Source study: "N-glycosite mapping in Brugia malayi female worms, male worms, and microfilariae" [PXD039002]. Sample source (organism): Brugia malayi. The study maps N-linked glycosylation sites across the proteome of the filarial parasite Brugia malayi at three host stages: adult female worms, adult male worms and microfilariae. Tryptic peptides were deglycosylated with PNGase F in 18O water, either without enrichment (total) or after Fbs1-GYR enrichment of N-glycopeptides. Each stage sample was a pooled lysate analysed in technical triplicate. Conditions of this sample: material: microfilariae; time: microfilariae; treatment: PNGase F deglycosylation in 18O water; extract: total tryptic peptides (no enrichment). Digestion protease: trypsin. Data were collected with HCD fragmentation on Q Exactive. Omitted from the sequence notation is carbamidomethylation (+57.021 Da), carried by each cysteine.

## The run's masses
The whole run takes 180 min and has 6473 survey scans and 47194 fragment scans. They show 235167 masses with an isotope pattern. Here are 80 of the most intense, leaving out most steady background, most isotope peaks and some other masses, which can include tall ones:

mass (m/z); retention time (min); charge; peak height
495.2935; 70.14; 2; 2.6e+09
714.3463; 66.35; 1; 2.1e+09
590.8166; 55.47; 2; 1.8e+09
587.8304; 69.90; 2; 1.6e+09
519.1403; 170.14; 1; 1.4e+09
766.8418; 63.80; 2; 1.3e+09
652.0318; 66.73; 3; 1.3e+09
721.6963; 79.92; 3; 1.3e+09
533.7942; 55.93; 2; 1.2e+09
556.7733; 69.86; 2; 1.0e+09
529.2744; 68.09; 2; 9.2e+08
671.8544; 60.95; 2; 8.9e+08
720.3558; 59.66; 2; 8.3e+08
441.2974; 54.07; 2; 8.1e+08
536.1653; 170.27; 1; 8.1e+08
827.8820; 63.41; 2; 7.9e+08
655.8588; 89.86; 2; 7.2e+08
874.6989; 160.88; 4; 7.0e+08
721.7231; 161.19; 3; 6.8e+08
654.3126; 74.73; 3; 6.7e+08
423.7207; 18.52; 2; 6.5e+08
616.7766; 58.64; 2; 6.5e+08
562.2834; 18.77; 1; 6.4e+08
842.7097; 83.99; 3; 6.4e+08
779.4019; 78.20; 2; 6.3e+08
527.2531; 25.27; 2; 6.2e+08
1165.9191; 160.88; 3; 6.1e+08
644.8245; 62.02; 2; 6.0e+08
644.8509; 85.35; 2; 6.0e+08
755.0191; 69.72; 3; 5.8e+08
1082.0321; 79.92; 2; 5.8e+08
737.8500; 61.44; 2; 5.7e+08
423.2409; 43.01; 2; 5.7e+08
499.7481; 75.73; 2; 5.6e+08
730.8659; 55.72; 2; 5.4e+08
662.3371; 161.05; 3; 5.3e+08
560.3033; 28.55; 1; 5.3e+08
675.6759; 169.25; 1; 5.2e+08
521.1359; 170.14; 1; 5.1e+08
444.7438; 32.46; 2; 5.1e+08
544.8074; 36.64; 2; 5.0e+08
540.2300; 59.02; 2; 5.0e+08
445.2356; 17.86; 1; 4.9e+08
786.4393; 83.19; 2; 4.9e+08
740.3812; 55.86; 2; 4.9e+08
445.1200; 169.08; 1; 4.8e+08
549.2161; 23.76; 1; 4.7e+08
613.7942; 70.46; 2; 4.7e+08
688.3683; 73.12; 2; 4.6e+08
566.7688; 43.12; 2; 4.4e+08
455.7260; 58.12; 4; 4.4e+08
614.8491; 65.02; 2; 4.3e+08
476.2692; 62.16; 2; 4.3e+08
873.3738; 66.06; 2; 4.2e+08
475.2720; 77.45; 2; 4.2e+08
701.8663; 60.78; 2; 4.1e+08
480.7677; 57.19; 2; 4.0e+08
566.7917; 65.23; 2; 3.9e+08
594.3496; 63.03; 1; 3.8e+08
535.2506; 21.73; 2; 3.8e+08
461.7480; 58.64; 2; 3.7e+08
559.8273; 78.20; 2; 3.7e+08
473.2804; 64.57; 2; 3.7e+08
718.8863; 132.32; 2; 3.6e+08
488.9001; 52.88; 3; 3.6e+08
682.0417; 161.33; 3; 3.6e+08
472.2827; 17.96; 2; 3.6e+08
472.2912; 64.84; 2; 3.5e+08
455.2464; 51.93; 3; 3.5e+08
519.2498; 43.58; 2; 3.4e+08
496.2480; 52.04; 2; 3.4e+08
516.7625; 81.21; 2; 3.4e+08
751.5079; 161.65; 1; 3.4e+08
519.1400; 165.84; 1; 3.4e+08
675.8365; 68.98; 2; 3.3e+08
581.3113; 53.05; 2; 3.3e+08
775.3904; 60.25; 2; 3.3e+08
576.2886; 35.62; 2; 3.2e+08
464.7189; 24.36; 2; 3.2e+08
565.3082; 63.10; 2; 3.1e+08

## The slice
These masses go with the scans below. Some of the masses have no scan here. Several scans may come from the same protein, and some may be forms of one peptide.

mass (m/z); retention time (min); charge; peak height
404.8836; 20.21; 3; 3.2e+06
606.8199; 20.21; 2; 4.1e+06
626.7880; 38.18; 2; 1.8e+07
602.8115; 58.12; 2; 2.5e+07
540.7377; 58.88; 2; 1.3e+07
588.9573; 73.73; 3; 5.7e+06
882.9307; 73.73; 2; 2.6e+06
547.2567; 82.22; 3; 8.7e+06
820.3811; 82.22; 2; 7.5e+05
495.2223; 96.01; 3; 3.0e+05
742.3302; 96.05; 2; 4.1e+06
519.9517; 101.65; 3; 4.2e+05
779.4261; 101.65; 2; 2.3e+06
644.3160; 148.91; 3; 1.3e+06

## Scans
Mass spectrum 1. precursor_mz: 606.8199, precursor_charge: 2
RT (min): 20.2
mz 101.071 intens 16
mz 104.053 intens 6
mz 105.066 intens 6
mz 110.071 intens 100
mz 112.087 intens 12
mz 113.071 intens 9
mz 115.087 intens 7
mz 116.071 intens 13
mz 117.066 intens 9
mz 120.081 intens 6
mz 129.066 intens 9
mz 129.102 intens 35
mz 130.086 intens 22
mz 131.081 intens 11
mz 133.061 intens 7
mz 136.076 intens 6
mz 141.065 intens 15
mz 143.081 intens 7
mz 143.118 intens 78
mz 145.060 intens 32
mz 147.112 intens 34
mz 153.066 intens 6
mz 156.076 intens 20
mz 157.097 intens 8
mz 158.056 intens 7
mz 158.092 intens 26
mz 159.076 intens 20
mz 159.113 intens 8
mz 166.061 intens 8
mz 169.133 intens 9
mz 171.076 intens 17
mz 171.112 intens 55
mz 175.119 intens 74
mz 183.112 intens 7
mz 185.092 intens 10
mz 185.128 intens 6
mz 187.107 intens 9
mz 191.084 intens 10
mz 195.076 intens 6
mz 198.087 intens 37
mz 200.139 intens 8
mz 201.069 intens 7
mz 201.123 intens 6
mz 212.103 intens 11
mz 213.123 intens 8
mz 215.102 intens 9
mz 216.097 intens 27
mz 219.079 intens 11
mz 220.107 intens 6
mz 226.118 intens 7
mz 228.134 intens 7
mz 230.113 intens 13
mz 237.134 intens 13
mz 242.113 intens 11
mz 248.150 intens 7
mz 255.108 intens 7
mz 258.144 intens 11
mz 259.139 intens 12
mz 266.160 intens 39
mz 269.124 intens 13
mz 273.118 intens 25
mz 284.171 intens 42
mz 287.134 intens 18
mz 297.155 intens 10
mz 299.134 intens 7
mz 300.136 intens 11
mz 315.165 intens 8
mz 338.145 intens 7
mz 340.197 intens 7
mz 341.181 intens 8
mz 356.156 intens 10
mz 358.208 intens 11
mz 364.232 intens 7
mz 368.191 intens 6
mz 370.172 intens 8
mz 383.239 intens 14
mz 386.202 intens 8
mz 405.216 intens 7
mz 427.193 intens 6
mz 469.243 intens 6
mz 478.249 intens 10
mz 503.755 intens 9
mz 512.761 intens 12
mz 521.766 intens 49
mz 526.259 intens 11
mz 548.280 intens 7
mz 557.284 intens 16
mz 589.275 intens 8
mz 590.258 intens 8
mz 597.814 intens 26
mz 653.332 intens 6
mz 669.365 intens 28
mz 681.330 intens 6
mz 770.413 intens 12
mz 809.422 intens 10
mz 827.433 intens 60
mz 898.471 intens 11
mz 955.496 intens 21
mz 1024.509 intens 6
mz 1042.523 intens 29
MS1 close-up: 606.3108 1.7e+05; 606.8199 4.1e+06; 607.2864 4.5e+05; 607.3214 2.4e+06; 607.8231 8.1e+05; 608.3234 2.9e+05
Peak annotations:
  147.112 y1
  284.171 y2
  383.239 y3
  669.365 y6
  770.413 y7
  827.433 y8
  898.471 y9
  955.496 y10
  478.249 y10 2+
  1042.523 y11
  521.766 y11 2+
  557.284 y12 2+
  171.112 b2
  258.144 b3
  315.165 b4
  386.202 b5
  129.102 y1-H2O
  130.086 y1-NH3
  266.160 y2-H2O
  809.422 y8-H2O
  405.216 y8-H2O 2+
  469.243 y10-H2O 2+
  1024.509 y11-H2O
  512.761 y11-H2O 2+
  548.280 y12-H2O 2+
  297.155 b4-H2O
  368.191 b5-H2O
  526.259 b7-H2O
  143.118 a2
  358.208 a5
  597.814 parent-H2O 2+
  117.066 internal-SG-CO
  129.066 internal-GA
  131.081 internal-AS-CO
  141.065 internal-AS-H2O
  145.060 internal-SG
  159.076 internal-AS
  198.087 internal-ASG-H2O
  200.139 internal-QV-CO
  212.103 internal-TQ-H2O
  216.097 internal-ASG
  228.134 internal-QV
  230.113 internal-TQ
  237.134 internal-VH
  269.124 internal-GTQ-H2O
  273.118 internal-SGAG
  287.134 internal-GTQ
  101.071 immonium Q
  110.071 immonium H
Possible sequences: {"VASGAGTGTQVHK": 0.99}
From: small monomeric GTPase (Bma-ral-1, A0A7I4KLU1)

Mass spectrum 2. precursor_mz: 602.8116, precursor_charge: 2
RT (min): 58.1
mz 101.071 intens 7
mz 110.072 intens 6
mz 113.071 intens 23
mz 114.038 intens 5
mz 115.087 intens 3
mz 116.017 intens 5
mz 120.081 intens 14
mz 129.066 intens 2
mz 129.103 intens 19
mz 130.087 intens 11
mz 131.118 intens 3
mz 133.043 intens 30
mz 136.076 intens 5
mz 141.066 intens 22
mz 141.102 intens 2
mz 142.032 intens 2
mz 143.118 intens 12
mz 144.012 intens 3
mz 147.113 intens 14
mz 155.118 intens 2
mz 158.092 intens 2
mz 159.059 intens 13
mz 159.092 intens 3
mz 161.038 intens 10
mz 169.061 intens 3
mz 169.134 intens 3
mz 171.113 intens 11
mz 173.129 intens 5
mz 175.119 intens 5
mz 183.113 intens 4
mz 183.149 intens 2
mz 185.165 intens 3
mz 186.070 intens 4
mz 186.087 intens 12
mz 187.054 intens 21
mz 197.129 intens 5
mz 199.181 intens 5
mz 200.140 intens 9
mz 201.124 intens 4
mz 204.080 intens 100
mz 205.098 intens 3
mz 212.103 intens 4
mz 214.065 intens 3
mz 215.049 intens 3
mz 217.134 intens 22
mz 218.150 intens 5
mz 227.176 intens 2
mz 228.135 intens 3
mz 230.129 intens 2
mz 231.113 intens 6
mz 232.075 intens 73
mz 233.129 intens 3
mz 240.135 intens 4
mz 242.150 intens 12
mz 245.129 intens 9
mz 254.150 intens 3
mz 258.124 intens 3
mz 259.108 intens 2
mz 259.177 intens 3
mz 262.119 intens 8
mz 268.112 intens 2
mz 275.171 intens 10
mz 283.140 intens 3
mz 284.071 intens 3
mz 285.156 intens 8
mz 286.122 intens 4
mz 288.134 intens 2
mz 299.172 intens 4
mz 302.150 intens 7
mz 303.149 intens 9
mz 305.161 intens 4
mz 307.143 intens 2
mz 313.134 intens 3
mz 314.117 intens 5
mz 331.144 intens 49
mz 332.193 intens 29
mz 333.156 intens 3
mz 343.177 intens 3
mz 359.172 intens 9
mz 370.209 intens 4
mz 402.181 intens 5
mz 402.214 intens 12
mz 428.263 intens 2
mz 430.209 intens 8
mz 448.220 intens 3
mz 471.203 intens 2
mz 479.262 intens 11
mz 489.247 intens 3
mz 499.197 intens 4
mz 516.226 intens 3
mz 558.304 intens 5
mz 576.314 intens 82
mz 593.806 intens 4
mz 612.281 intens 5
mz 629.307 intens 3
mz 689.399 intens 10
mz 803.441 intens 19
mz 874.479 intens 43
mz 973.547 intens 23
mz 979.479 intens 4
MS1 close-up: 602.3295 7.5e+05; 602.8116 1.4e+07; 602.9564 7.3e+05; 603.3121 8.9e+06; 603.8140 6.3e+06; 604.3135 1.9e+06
Peak annotations:
  147.113 y1
  218.150 y2
  275.171 y3
  332.193 y4
  479.262 y5
  576.314 y6
  689.399 y7
  803.441 y8
  874.479 y9
  973.547 y10
  232.075 b2
  331.144 b3
  402.181 b4
  516.226 b5
  629.307 b6
  129.103 y1-H2O
  130.087 y1-NH3
  200.140 y2-H2O
  201.124 y2-NH3
  214.065 b2-H2O
  313.134 b3-H2O
  499.197 b5-NH3
  612.281 b6-NH3
  133.043 a1
  204.080 a2
  303.149 a3
  593.806 parent-H2O 2+
  101.071 internal-GA-CO
  129.066 internal-GA
  143.118 internal-AV-CO
  158.092 internal-AN-CO
  171.113 internal-AV
  186.087 internal-AN
  205.098 internal-FG
  217.134 internal-PF-CO
  228.135 internal-NI
  242.150 internal-AVA
  245.129 internal-PF
  262.119 internal-FGG
  285.156 internal-VAN
  299.172 internal-ANI
  302.150 internal-PFG
  333.156 internal-FGGA
  359.172 internal-PFGG
  430.209 internal-PFGGA
  120.081 immonium F
Possible sequences: {"CAVANIPFGGAK": 0.99}
From: Glutamate dehydrogenase (bma-gdh-1.2, A0A0K0JY49)

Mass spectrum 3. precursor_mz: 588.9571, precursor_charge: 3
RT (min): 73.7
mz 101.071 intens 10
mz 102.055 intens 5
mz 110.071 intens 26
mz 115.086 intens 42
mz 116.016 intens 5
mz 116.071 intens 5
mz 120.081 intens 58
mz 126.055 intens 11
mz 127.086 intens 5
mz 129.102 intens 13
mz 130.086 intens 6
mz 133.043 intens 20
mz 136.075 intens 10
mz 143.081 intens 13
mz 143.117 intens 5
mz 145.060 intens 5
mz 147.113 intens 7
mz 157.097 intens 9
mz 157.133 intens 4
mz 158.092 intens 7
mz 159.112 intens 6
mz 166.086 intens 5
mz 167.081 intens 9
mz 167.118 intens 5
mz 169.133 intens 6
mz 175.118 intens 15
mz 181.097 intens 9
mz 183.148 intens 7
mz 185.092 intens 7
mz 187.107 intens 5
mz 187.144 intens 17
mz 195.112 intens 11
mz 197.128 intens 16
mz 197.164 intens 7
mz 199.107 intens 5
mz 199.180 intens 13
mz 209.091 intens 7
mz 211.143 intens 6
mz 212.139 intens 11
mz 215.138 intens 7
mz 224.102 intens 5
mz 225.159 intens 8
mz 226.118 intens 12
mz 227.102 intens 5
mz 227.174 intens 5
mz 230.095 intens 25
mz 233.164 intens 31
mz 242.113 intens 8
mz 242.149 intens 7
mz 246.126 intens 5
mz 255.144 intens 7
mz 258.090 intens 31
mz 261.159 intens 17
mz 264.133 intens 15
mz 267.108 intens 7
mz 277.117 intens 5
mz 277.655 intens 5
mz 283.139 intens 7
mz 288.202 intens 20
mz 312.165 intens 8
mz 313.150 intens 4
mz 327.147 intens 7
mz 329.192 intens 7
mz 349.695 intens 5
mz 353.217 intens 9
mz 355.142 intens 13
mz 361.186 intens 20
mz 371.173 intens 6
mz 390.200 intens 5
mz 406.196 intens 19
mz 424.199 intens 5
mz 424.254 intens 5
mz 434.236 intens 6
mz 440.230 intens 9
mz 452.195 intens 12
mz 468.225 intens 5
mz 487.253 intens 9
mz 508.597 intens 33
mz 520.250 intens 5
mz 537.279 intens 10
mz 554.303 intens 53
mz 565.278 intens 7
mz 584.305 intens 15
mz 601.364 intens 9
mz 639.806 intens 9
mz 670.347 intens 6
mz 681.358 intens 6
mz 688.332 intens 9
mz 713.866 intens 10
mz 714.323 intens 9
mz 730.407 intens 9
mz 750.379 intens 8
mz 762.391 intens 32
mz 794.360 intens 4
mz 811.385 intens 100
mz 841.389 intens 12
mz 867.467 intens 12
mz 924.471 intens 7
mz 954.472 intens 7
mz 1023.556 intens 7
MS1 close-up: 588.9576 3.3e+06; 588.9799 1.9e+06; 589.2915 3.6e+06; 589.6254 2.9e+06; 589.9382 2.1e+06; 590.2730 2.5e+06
Peak annotations:
  175.118 y1
  329.192 y3
  554.303 y5
  277.655 y5 2+
  811.385 y7
  406.196 y7 2+
  924.471 y8
  639.806 y11 2+
  688.332 y12 2+
  261.159 b2
  390.200 b3
  487.253 b4
  584.305 b5
  681.358 b6
  841.389 b7
  954.472 b8
  158.092 y1-NH3
  255.144 y2-NH3
  312.165 y3-NH3
  537.279 y5-NH3
  794.360 y7-NH3
  233.164 a2
  283.139 internal-PQG
  355.142 internal-PPC
  371.173 internal-PCL
  452.195 internal-PPPC
  468.225 internal-PPCL
  565.278 internal-PPPCL
  101.071 immonium Q
  102.055 immonium E
  120.081 immonium F
  133.043 immonium C(cam)
Possible sequences: {"IFEPPPCLPCPQGPR": 0.99}
From: BMA-DPY-2 (bma-dpy-2, A0A0J9XUW7)
Probable co-eluting peptide: AAVPSGASTGVHEALELR/3 at m/z 588.98, with b2 143.081, b3 242.149, y2 288.202, y5 601.364, y6 730.407, y7 867.467, y9 1023.556

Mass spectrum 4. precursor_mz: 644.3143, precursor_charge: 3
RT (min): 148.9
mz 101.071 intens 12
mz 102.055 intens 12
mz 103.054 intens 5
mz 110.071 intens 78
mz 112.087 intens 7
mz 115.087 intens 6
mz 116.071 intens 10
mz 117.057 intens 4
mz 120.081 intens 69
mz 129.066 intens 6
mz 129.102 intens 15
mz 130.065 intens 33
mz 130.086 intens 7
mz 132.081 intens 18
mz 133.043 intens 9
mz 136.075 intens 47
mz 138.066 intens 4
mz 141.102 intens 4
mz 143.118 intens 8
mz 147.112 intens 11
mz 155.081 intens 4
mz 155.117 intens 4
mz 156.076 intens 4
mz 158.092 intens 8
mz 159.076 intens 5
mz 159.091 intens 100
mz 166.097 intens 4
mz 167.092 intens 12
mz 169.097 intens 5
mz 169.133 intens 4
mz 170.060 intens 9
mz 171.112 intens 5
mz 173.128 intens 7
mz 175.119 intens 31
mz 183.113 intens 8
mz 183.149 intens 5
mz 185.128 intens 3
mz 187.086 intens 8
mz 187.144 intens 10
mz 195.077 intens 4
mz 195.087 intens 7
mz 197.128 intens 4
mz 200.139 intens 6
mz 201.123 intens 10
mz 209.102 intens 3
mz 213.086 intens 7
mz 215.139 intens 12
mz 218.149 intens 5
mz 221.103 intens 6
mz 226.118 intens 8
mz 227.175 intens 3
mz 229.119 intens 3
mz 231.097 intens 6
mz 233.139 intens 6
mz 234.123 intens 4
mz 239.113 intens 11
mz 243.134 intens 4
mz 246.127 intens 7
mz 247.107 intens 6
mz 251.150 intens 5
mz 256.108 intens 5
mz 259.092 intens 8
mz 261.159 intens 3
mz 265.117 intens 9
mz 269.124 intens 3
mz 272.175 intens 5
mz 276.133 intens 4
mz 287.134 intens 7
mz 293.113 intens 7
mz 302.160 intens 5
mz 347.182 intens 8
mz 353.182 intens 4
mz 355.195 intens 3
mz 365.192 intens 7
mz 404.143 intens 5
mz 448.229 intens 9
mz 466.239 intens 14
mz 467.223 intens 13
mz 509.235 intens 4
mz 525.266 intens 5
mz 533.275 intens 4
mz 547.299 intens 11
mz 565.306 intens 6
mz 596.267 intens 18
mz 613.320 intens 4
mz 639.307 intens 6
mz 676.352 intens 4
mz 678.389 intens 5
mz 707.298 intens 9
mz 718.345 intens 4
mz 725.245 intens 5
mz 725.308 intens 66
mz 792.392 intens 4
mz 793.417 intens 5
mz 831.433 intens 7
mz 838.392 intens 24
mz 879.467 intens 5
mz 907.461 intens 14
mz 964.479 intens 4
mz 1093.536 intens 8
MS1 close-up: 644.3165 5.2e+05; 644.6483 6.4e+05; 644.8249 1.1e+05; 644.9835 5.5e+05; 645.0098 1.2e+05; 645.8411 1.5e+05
Peak annotations:
  175.119 y1
  467.223 y3
  596.267 y4
  725.308 y5
  838.392 y6
  365.192 b3
  466.239 b4
  565.306 b5
  678.389 b6
  793.417 b7
  907.461 b8
  1093.536 b9
  158.092 y1-NH3
  287.134 y2-NH3
  707.298 y5-H2O
  347.182 b3-H2O
  448.229 b4-H2O
  547.299 b5-H2O
  200.139 a2
  879.467 a8
  173.128 internal-TV-CO
  183.113 internal-TV-H2O
  201.123 internal-TV
  215.139 internal-IE-CO
  221.103 internal-HT-H2O
  229.119 internal-ID
  231.097 internal-EE-CO
  239.113 internal-HT
  243.134 internal-IE
  251.150 internal-LH
  259.092 internal-EE
  265.117 internal-EY-CO
  293.113 internal-EY
  102.055 immonium E
  110.071 immonium H
  112.087 immonium R-NH3
  136.075 immonium Y
  159.091 immonium W
Possible sequences: {"NLHTVIDNWIEEYER": 0.99}
From: BMA-SCC-3, isoform c (Bma-scc-3, A0A1P6BXR7)

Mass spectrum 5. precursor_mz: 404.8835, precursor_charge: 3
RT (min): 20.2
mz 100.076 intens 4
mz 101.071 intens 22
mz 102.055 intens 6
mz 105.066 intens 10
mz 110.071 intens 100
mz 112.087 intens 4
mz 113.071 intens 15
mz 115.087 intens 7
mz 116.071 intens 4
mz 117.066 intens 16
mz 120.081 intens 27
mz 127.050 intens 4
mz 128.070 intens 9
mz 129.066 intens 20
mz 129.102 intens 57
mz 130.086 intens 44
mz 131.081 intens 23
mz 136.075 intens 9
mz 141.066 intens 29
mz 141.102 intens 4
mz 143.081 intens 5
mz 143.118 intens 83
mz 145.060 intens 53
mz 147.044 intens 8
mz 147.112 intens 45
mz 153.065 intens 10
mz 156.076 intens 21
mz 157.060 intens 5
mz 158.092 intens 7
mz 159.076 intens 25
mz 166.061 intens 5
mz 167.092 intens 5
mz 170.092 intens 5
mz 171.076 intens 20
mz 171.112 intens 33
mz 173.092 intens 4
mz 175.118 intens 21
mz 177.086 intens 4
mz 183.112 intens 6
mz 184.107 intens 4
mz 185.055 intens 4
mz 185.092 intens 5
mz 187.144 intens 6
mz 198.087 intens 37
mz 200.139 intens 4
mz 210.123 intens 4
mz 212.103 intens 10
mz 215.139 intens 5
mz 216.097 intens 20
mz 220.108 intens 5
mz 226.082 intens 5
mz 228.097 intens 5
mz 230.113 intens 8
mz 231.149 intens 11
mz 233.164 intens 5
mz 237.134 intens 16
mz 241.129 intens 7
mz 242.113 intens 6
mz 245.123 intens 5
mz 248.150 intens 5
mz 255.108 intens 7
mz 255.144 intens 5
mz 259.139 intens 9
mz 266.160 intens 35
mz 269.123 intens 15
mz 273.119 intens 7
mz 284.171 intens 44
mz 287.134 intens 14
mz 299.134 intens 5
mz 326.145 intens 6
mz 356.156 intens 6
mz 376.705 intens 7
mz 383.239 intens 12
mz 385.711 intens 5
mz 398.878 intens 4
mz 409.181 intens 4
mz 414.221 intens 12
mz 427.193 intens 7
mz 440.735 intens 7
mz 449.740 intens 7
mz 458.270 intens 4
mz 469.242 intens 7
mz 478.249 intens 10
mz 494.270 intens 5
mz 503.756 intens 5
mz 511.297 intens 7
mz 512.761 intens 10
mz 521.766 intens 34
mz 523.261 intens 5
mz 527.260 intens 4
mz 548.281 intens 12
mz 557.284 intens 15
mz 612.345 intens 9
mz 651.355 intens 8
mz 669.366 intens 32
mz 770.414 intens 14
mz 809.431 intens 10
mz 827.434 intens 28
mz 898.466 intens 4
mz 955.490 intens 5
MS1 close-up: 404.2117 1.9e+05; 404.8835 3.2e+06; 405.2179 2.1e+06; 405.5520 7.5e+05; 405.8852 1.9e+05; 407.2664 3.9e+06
The same neutral mass as scan 1, in a different charge state and at about the same time. Shared peaks include that scan's y6, y7, y8, y9, y10, y10 2+, y11 2+ and y12 2+.
Peak annotations:
  147.112 y1
  284.171 y2
  383.239 y3
  511.297 y4
  612.345 y5
  669.366 y6
  770.414 y7
  385.711 y7 2+
  827.434 y8
  414.221 y8 2+
  898.466 y9
  449.740 y9 2+
  955.490 y10
  478.249 y10 2+
  521.766 y11 2+
  557.284 y12 2+
  171.112 b2
  129.102 y1-H2O
  130.086 y1-NH3
  266.160 y2-H2O
  494.270 y4-NH3
  651.355 y6-H2O
  376.705 y7-H2O 2+
  809.431 y8-H2O
  440.735 y9-H2O 2+
  469.242 y10-H2O 2+
  512.761 y11-H2O 2+
  548.281 y12-H2O 2+
  143.118 a2
  398.878 parent-H2O 3+
  117.066 internal-SG-CO
  127.050 internal-SG-H2O
  129.066 internal-GA
  131.081 internal-AS-CO
  141.066 internal-AS-H2O
  145.060 internal-SG
  159.076 internal-AS
  198.087 internal-ASG-H2O
  212.103 internal-TQ-H2O
  216.097 internal-ASG
  230.113 internal-TQ
  237.134 internal-VH
  269.123 internal-GTQ-H2O
  273.119 internal-SGAG
  287.134 internal-GTQ
  101.071 immonium Q
  110.071 immonium H
Possible sequences: {"VASGAGTGTQVHK": 0.99}
From: small monomeric GTPase (Bma-ral-1, A0A7I4KLU1)

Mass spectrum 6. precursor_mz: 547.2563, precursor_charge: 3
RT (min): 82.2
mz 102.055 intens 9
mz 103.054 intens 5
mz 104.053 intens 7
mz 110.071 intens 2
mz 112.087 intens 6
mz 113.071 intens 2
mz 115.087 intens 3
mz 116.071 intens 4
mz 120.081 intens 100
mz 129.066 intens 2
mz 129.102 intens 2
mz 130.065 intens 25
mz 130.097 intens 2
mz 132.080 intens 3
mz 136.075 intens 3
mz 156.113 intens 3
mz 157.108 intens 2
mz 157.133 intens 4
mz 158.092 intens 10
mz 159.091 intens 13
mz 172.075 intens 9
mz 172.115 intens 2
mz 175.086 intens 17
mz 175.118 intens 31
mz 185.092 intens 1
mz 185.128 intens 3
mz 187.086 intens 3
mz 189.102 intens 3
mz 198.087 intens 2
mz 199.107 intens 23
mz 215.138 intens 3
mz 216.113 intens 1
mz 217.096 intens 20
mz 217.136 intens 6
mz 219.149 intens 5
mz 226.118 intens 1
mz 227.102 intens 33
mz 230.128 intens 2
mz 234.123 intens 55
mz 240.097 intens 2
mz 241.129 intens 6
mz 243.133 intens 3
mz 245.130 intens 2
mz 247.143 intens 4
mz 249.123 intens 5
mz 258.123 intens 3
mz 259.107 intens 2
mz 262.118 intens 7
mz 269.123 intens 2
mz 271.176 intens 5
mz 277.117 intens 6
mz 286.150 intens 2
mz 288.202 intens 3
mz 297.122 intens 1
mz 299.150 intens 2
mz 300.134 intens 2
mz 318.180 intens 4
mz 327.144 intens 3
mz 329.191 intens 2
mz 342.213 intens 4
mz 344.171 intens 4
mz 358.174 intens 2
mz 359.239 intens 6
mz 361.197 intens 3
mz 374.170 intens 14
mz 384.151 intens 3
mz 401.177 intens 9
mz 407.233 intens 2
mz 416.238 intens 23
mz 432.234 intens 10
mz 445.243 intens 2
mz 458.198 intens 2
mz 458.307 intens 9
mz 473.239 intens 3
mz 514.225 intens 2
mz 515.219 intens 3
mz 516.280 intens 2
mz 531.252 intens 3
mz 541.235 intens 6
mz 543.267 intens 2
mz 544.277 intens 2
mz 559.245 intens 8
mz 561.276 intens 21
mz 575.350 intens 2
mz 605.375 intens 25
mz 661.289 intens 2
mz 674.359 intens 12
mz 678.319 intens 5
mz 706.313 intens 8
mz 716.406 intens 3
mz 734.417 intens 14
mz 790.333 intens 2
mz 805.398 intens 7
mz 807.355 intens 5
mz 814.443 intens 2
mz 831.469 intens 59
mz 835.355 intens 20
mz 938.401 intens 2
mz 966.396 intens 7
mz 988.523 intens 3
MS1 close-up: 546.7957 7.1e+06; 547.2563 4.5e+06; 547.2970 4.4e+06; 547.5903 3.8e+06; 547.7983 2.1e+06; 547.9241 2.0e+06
Peak annotations:
  175.118 y1
  361.197 y2
  432.234 y3
  561.276 y4
  674.359 y5
  805.398 y6
  286.150 b2
  401.177 b3
  458.198 b4
  559.245 b5
  706.313 b6
  835.355 b7
  966.396 b8
  157.108 y1-H2O
  158.092 y1-NH3
  344.171 y2-NH3
  543.267 y4-H2O
  269.123 b2-NH3
  384.151 b3-NH3
  541.235 b5-H2O
  531.252 a5
  678.319 a6
  807.355 a7
  938.401 a8
  102.055 immonium E
  104.053 immonium M
  112.087 immonium R-NH3
  120.081 immonium F
  159.091 immonium W
Possible sequences: {"REDGTFEMIEAWR": 0.99}
From: Glutamate dehydrogenase (bma-gdh-1.2, A0A0K0JY49)
Probable co-eluting peptide: NFPEFVALR/2 at m/z 546.80, with b2 262.118, y2 288.202, y3 359.239, y4 458.307, y5 605.375, y6 734.417, y7 831.469

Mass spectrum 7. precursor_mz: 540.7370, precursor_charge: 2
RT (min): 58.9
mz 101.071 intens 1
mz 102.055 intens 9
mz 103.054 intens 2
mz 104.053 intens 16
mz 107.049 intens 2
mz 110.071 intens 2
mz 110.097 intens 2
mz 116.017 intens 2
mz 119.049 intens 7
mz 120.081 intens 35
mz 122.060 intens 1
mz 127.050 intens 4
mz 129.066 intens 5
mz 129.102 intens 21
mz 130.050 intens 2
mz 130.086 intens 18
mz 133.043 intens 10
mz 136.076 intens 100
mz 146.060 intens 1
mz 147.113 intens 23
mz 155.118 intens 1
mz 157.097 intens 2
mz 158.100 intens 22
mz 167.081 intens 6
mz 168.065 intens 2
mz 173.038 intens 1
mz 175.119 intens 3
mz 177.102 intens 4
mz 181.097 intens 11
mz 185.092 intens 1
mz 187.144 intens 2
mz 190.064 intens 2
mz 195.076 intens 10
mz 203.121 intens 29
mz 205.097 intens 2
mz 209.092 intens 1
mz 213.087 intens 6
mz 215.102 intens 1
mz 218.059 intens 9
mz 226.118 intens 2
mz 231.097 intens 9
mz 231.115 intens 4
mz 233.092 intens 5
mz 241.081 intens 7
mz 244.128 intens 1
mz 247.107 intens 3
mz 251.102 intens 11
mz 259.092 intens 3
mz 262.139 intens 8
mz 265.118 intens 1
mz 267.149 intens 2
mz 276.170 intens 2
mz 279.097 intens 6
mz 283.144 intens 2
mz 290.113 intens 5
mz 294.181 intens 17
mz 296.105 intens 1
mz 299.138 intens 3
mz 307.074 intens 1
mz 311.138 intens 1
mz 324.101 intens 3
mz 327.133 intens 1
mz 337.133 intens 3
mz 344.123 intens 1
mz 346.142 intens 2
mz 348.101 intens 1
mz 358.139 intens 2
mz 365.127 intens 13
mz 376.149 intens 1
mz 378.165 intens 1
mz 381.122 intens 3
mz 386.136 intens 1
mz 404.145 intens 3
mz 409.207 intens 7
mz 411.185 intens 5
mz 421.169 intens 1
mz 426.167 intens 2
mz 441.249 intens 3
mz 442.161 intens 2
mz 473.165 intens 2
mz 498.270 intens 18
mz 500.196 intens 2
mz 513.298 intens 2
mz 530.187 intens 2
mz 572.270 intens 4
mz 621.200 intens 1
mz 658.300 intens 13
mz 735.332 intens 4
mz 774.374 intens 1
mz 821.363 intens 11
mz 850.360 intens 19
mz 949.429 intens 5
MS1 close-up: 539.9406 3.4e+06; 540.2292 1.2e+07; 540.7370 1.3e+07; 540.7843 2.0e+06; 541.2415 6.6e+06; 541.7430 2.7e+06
Peak annotations:
  147.113 y1
  262.139 y2
  409.207 y3
  572.270 y4
  735.332 y5
  850.360 y6
  949.429 y7
  231.115 b2
  346.142 b3
  129.102 y1-H2O
  130.086 y1-NH3
  244.128 y2-H2O
  203.121 a2
  215.102 internal-VD
  251.102 internal-DY-CO
  279.097 internal-DY
  283.144 internal-YF-CO
  299.138 internal-YY-CO
  311.138 internal-YF
  327.133 internal-YY
  378.165 internal-VDY
  426.167 internal-YFD
  442.161 internal-DYY
  104.053 immonium M
  120.081 immonium F
  136.076 immonium Y
Possible sequences: {"MVDYYFDK": 0.99}
From: Glutamate dehydrogenase (bma-gdh-1.2, A0A0K0JY49)

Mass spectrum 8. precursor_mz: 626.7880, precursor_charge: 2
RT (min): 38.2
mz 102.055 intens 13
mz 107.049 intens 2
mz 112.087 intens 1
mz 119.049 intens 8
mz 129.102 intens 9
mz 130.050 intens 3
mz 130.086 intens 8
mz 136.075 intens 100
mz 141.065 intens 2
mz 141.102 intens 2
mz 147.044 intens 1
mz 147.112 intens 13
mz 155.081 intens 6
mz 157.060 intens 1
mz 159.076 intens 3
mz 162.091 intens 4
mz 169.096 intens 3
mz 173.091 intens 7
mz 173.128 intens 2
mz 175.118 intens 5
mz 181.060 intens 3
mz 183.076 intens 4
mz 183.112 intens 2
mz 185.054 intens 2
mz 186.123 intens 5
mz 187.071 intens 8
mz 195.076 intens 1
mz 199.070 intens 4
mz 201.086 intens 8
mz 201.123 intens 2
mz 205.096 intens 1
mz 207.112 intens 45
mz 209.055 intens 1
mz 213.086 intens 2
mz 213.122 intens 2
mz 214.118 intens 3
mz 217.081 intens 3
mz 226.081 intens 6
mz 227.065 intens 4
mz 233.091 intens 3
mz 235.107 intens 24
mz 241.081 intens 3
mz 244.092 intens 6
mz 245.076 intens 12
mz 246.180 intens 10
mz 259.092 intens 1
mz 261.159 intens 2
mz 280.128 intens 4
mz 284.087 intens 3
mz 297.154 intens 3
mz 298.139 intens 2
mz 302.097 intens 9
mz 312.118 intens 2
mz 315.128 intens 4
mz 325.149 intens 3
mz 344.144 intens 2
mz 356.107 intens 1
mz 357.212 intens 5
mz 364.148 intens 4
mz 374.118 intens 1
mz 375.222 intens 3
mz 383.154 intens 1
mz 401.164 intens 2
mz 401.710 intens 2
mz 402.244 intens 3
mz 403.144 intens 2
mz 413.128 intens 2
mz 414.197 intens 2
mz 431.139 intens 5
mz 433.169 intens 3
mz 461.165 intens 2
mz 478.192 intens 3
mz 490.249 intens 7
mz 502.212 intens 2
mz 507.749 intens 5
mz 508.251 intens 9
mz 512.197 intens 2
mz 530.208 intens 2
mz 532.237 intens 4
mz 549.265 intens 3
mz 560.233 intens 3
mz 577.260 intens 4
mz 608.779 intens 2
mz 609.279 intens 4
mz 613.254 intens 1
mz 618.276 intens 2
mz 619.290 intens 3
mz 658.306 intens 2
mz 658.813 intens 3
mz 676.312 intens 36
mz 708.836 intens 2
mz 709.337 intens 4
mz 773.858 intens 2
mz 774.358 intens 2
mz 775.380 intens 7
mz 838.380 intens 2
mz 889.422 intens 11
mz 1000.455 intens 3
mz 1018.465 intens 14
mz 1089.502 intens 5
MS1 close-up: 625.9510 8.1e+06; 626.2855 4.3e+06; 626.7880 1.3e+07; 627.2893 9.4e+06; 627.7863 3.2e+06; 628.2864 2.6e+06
Peak annotations:
  147.112 y1
  246.180 y2
  375.222 y3
  490.249 y4
  619.290 y5
  676.312 y6
  775.380 y7
  889.422 y8
  1018.465 y9
  1089.502 y10
  235.107 b2
  364.148 b3
  478.192 b4
  577.260 b5
  129.102 y1-H2O
  130.086 y1-NH3
  357.212 y3-H2O
  658.306 y6-H2O
  1000.455 y9-H2O
  461.165 b4-NH3
  560.233 b5-NH3
  207.112 a2
  549.265 a5
  618.276 parent-NH3 2+
  159.076 internal-GE-CO
  173.091 internal-AE-CO
  183.076 internal-AE-H2O
  186.123 internal-NV-CO
  187.071 internal-GE
  201.086 internal-AE
  214.118 internal-NV
  217.081 internal-ED-CO
  226.081 internal-EN-H2O
  227.065 internal-ED-H2O
  244.092 internal-EN
  245.076 internal-ED
  284.087 internal-GED-H2O
  302.097 internal-GED
  315.128 internal-AEN
  344.144 internal-DEV
  356.107 internal-EDE-H2O
  374.118 internal-EDE
  401.164 internal-VGED
  414.197 internal-AENV
  431.139 internal-GEDE
  102.055 immonium E
  136.075 immonium Y
Possible sequences: {"YAENVGEDEVK": 0.99}
From: Glutamate dehydrogenase (bma-gdh-1.2, A0A0K0JY49)

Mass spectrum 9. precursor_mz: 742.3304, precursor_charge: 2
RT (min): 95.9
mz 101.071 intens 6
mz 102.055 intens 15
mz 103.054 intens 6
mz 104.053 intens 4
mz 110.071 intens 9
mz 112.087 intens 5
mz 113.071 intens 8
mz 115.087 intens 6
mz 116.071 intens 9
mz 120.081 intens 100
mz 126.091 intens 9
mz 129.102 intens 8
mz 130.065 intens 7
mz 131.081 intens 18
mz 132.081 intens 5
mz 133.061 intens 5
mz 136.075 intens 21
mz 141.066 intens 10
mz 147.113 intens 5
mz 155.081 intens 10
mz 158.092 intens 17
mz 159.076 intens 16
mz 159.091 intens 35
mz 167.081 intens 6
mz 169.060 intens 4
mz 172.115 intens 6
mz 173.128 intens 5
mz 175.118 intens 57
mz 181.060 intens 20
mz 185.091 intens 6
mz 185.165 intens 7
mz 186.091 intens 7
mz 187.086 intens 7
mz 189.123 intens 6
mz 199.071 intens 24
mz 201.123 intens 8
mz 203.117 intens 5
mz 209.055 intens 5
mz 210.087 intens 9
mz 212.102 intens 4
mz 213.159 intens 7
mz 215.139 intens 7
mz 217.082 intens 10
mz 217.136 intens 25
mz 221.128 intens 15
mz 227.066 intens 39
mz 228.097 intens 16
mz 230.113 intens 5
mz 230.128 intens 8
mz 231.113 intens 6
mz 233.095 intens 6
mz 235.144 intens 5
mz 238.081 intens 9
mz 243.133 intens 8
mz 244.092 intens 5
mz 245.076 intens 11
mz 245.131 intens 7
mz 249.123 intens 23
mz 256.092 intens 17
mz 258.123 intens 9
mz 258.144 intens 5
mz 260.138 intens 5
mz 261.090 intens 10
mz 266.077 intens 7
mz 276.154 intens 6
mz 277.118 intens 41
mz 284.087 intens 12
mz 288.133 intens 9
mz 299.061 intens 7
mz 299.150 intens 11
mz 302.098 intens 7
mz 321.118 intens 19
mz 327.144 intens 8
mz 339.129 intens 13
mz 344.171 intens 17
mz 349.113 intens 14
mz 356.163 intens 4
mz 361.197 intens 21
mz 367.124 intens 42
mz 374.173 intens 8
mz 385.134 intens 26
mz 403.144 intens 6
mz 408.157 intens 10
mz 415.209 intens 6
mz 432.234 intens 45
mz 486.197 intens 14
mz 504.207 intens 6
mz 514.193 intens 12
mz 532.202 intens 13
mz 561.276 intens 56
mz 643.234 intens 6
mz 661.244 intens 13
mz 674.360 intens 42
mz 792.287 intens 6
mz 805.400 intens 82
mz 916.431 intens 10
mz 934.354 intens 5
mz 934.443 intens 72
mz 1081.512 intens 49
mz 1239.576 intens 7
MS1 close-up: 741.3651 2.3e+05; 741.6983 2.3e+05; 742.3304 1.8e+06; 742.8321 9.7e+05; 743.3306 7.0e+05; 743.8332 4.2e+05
Compared with scan 6, the neutral mass is about 156.10 Da lighter. The peaks in common include that scan's y1, y2, y3, y4, y5 and y6. Moved by the same mass: scan 6's b3 to 245.076 (b2 here), b4 to 302.098 (b3 here), b5 to 403.144 (b4 here).
Peak annotations:
  175.118 y1
  361.197 y2
  432.234 y3
  561.276 y4
  674.360 y5
  805.400 y6
  934.443 y7
  1081.512 y8
  1239.576 y10
  245.076 b2
  302.098 b3
  403.144 b4
  158.092 y1-NH3
  344.171 y2-NH3
  415.209 y3-NH3
  916.431 y7-H2O
  227.066 b2-H2O
  284.087 b3-H2O
  385.134 b4-H2O
  532.202 b5-H2O
  661.244 b6-H2O
  792.287 b7-H2O
  102.055 a1
  217.082 a2
  131.081 internal-GT-CO
  141.066 internal-GT-H2O
  159.076 internal-GT
  215.139 internal-IE-CO
  217.136 internal-MI-CO
  221.128 internal-TF-CO
  230.128 internal-AW-CO
  231.113 internal-TF-H2O
  233.095 internal-EM-CO
  243.133 internal-IE
  245.131 internal-MI
  249.123 internal-TF
  258.123 internal-AW
  261.090 internal-EM
  277.118 internal-FE
  356.163 internal-EMI-H2O
  374.173 internal-EMI
  408.157 internal-FEM
  104.053 immonium M
  112.087 immonium R-NH3
  120.081 immonium F
  159.091 immonium W
Possible sequences: {"EDGTFEMIEAWR": 0.99}
From: Glutamate dehydrogenase (bma-gdh-1.2, A0A0K0JY49)

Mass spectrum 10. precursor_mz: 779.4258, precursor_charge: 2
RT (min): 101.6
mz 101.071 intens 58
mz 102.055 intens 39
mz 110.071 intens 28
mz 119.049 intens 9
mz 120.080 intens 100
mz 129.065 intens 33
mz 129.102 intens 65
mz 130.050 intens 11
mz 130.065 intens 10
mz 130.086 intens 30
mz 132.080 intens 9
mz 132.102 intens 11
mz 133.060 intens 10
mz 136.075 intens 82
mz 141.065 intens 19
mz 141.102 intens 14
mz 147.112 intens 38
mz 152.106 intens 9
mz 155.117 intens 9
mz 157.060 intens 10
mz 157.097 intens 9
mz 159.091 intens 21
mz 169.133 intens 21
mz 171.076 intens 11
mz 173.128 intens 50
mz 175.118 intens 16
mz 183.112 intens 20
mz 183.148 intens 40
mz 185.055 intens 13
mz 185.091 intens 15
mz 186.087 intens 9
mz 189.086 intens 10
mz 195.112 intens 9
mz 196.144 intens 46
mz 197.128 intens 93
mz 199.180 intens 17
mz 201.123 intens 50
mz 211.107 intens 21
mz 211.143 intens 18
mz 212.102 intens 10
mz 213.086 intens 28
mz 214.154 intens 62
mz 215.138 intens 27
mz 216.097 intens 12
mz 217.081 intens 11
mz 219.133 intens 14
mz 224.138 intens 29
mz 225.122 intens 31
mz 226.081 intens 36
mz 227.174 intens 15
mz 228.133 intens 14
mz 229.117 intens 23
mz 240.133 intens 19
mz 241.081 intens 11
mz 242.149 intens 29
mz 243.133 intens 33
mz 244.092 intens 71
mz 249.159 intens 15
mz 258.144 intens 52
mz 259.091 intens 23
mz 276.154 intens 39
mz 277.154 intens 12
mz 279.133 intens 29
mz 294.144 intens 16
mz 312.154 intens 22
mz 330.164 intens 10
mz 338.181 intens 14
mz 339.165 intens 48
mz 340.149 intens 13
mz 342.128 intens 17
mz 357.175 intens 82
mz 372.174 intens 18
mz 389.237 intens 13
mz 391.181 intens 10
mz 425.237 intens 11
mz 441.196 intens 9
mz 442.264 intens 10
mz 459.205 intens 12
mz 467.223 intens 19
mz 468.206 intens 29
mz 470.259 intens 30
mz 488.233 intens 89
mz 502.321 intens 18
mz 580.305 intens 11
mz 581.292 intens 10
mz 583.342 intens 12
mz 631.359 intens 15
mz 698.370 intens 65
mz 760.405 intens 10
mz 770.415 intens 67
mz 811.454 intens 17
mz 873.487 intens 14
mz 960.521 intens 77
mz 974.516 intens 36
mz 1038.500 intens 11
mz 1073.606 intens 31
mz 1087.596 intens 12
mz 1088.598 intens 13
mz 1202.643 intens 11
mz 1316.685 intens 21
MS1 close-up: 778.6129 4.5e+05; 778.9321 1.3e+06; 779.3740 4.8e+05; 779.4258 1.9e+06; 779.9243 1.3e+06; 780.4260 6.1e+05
Peak annotations:
  147.112 y1
  276.154 y2
  389.237 y3
  502.321 y4
  631.359 y5
  760.405 y6
  873.487 y7
  960.521 y8
  1073.606 y9
  1202.643 y10
  1316.685 y11
  242.149 b2
  129.102 y1-H2O
  130.086 y1-NH3
  258.144 y2-H2O
  224.138 b2-H2O
  225.122 b2-NH3
  338.181 b3-H2O
  339.165 b3-NH3
  467.223 b4-H2O
  468.206 b4-NH3
  580.305 b5-H2O
  581.292 b5-NH3
  1038.500 b9-H2O
  101.071 a1
  214.154 a2
  770.415 parent-H2O 2+
  312.154 internal-EIS-H2O
  330.164 internal-EIS
  357.175 internal-LNE
  372.174 internal-LEE
  459.205 internal-SLEE
  470.259 internal-LNEI
  102.055 immonium E
Possible sequences: {"QLNEISLEELLEK": 0.99}
From: AT31705p, putative (Bm1_13920, A0A1U7EZT6)

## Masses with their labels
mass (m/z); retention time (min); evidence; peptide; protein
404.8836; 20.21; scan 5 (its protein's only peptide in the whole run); VASGAGTGTQVHK; Bma-ral-1 (rests on one peptide)
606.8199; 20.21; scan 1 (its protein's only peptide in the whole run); VASGAGTGTQVHK; Bma-ral-1 (rests on one peptide)
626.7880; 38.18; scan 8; YAENVGEDEVK; bma-gdh-1.2
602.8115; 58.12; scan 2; CAVANIPFGGAK; bma-gdh-1.2
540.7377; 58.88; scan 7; MVDYYFDK; bma-gdh-1.2
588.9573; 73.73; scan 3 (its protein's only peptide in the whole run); IFEPPPCLPCPQGPR; bma-dpy-2 (rests on one peptide)
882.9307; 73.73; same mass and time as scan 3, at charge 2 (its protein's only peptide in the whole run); IFEPPPCLPCPQGPR; bma-dpy-2 (rests on one peptide)
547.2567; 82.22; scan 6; REDGTFEMIEAWR; bma-gdh-1.2
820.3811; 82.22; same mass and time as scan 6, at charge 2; REDGTFEMIEAWR; bma-gdh-1.2
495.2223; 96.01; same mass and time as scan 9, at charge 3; EDGTFEMIEAWR; bma-gdh-1.2
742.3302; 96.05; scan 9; EDGTFEMIEAWR; bma-gdh-1.2
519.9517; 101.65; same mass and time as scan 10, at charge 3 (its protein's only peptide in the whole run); QLNEISLEELLEK; AT31705p, putative (A0A1U7EZT6) (rests on one peptide)
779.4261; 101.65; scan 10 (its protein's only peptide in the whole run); QLNEISLEELLEK; AT31705p, putative (A0A1U7EZT6) (rests on one peptide)
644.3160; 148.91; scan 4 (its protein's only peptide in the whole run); NLHTVIDNWIEEYER; Bma-scc-3 (rests on one peptide)

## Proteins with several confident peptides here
- Scans 2, 6, 7, 8 and 9: 5 peptides of Glutamate dehydrogenase (bma-gdh-1.2, A0A0K0JY49). These scans cover residues 39-46, 95-107, 123-133 and 143-154 of its 529 residues.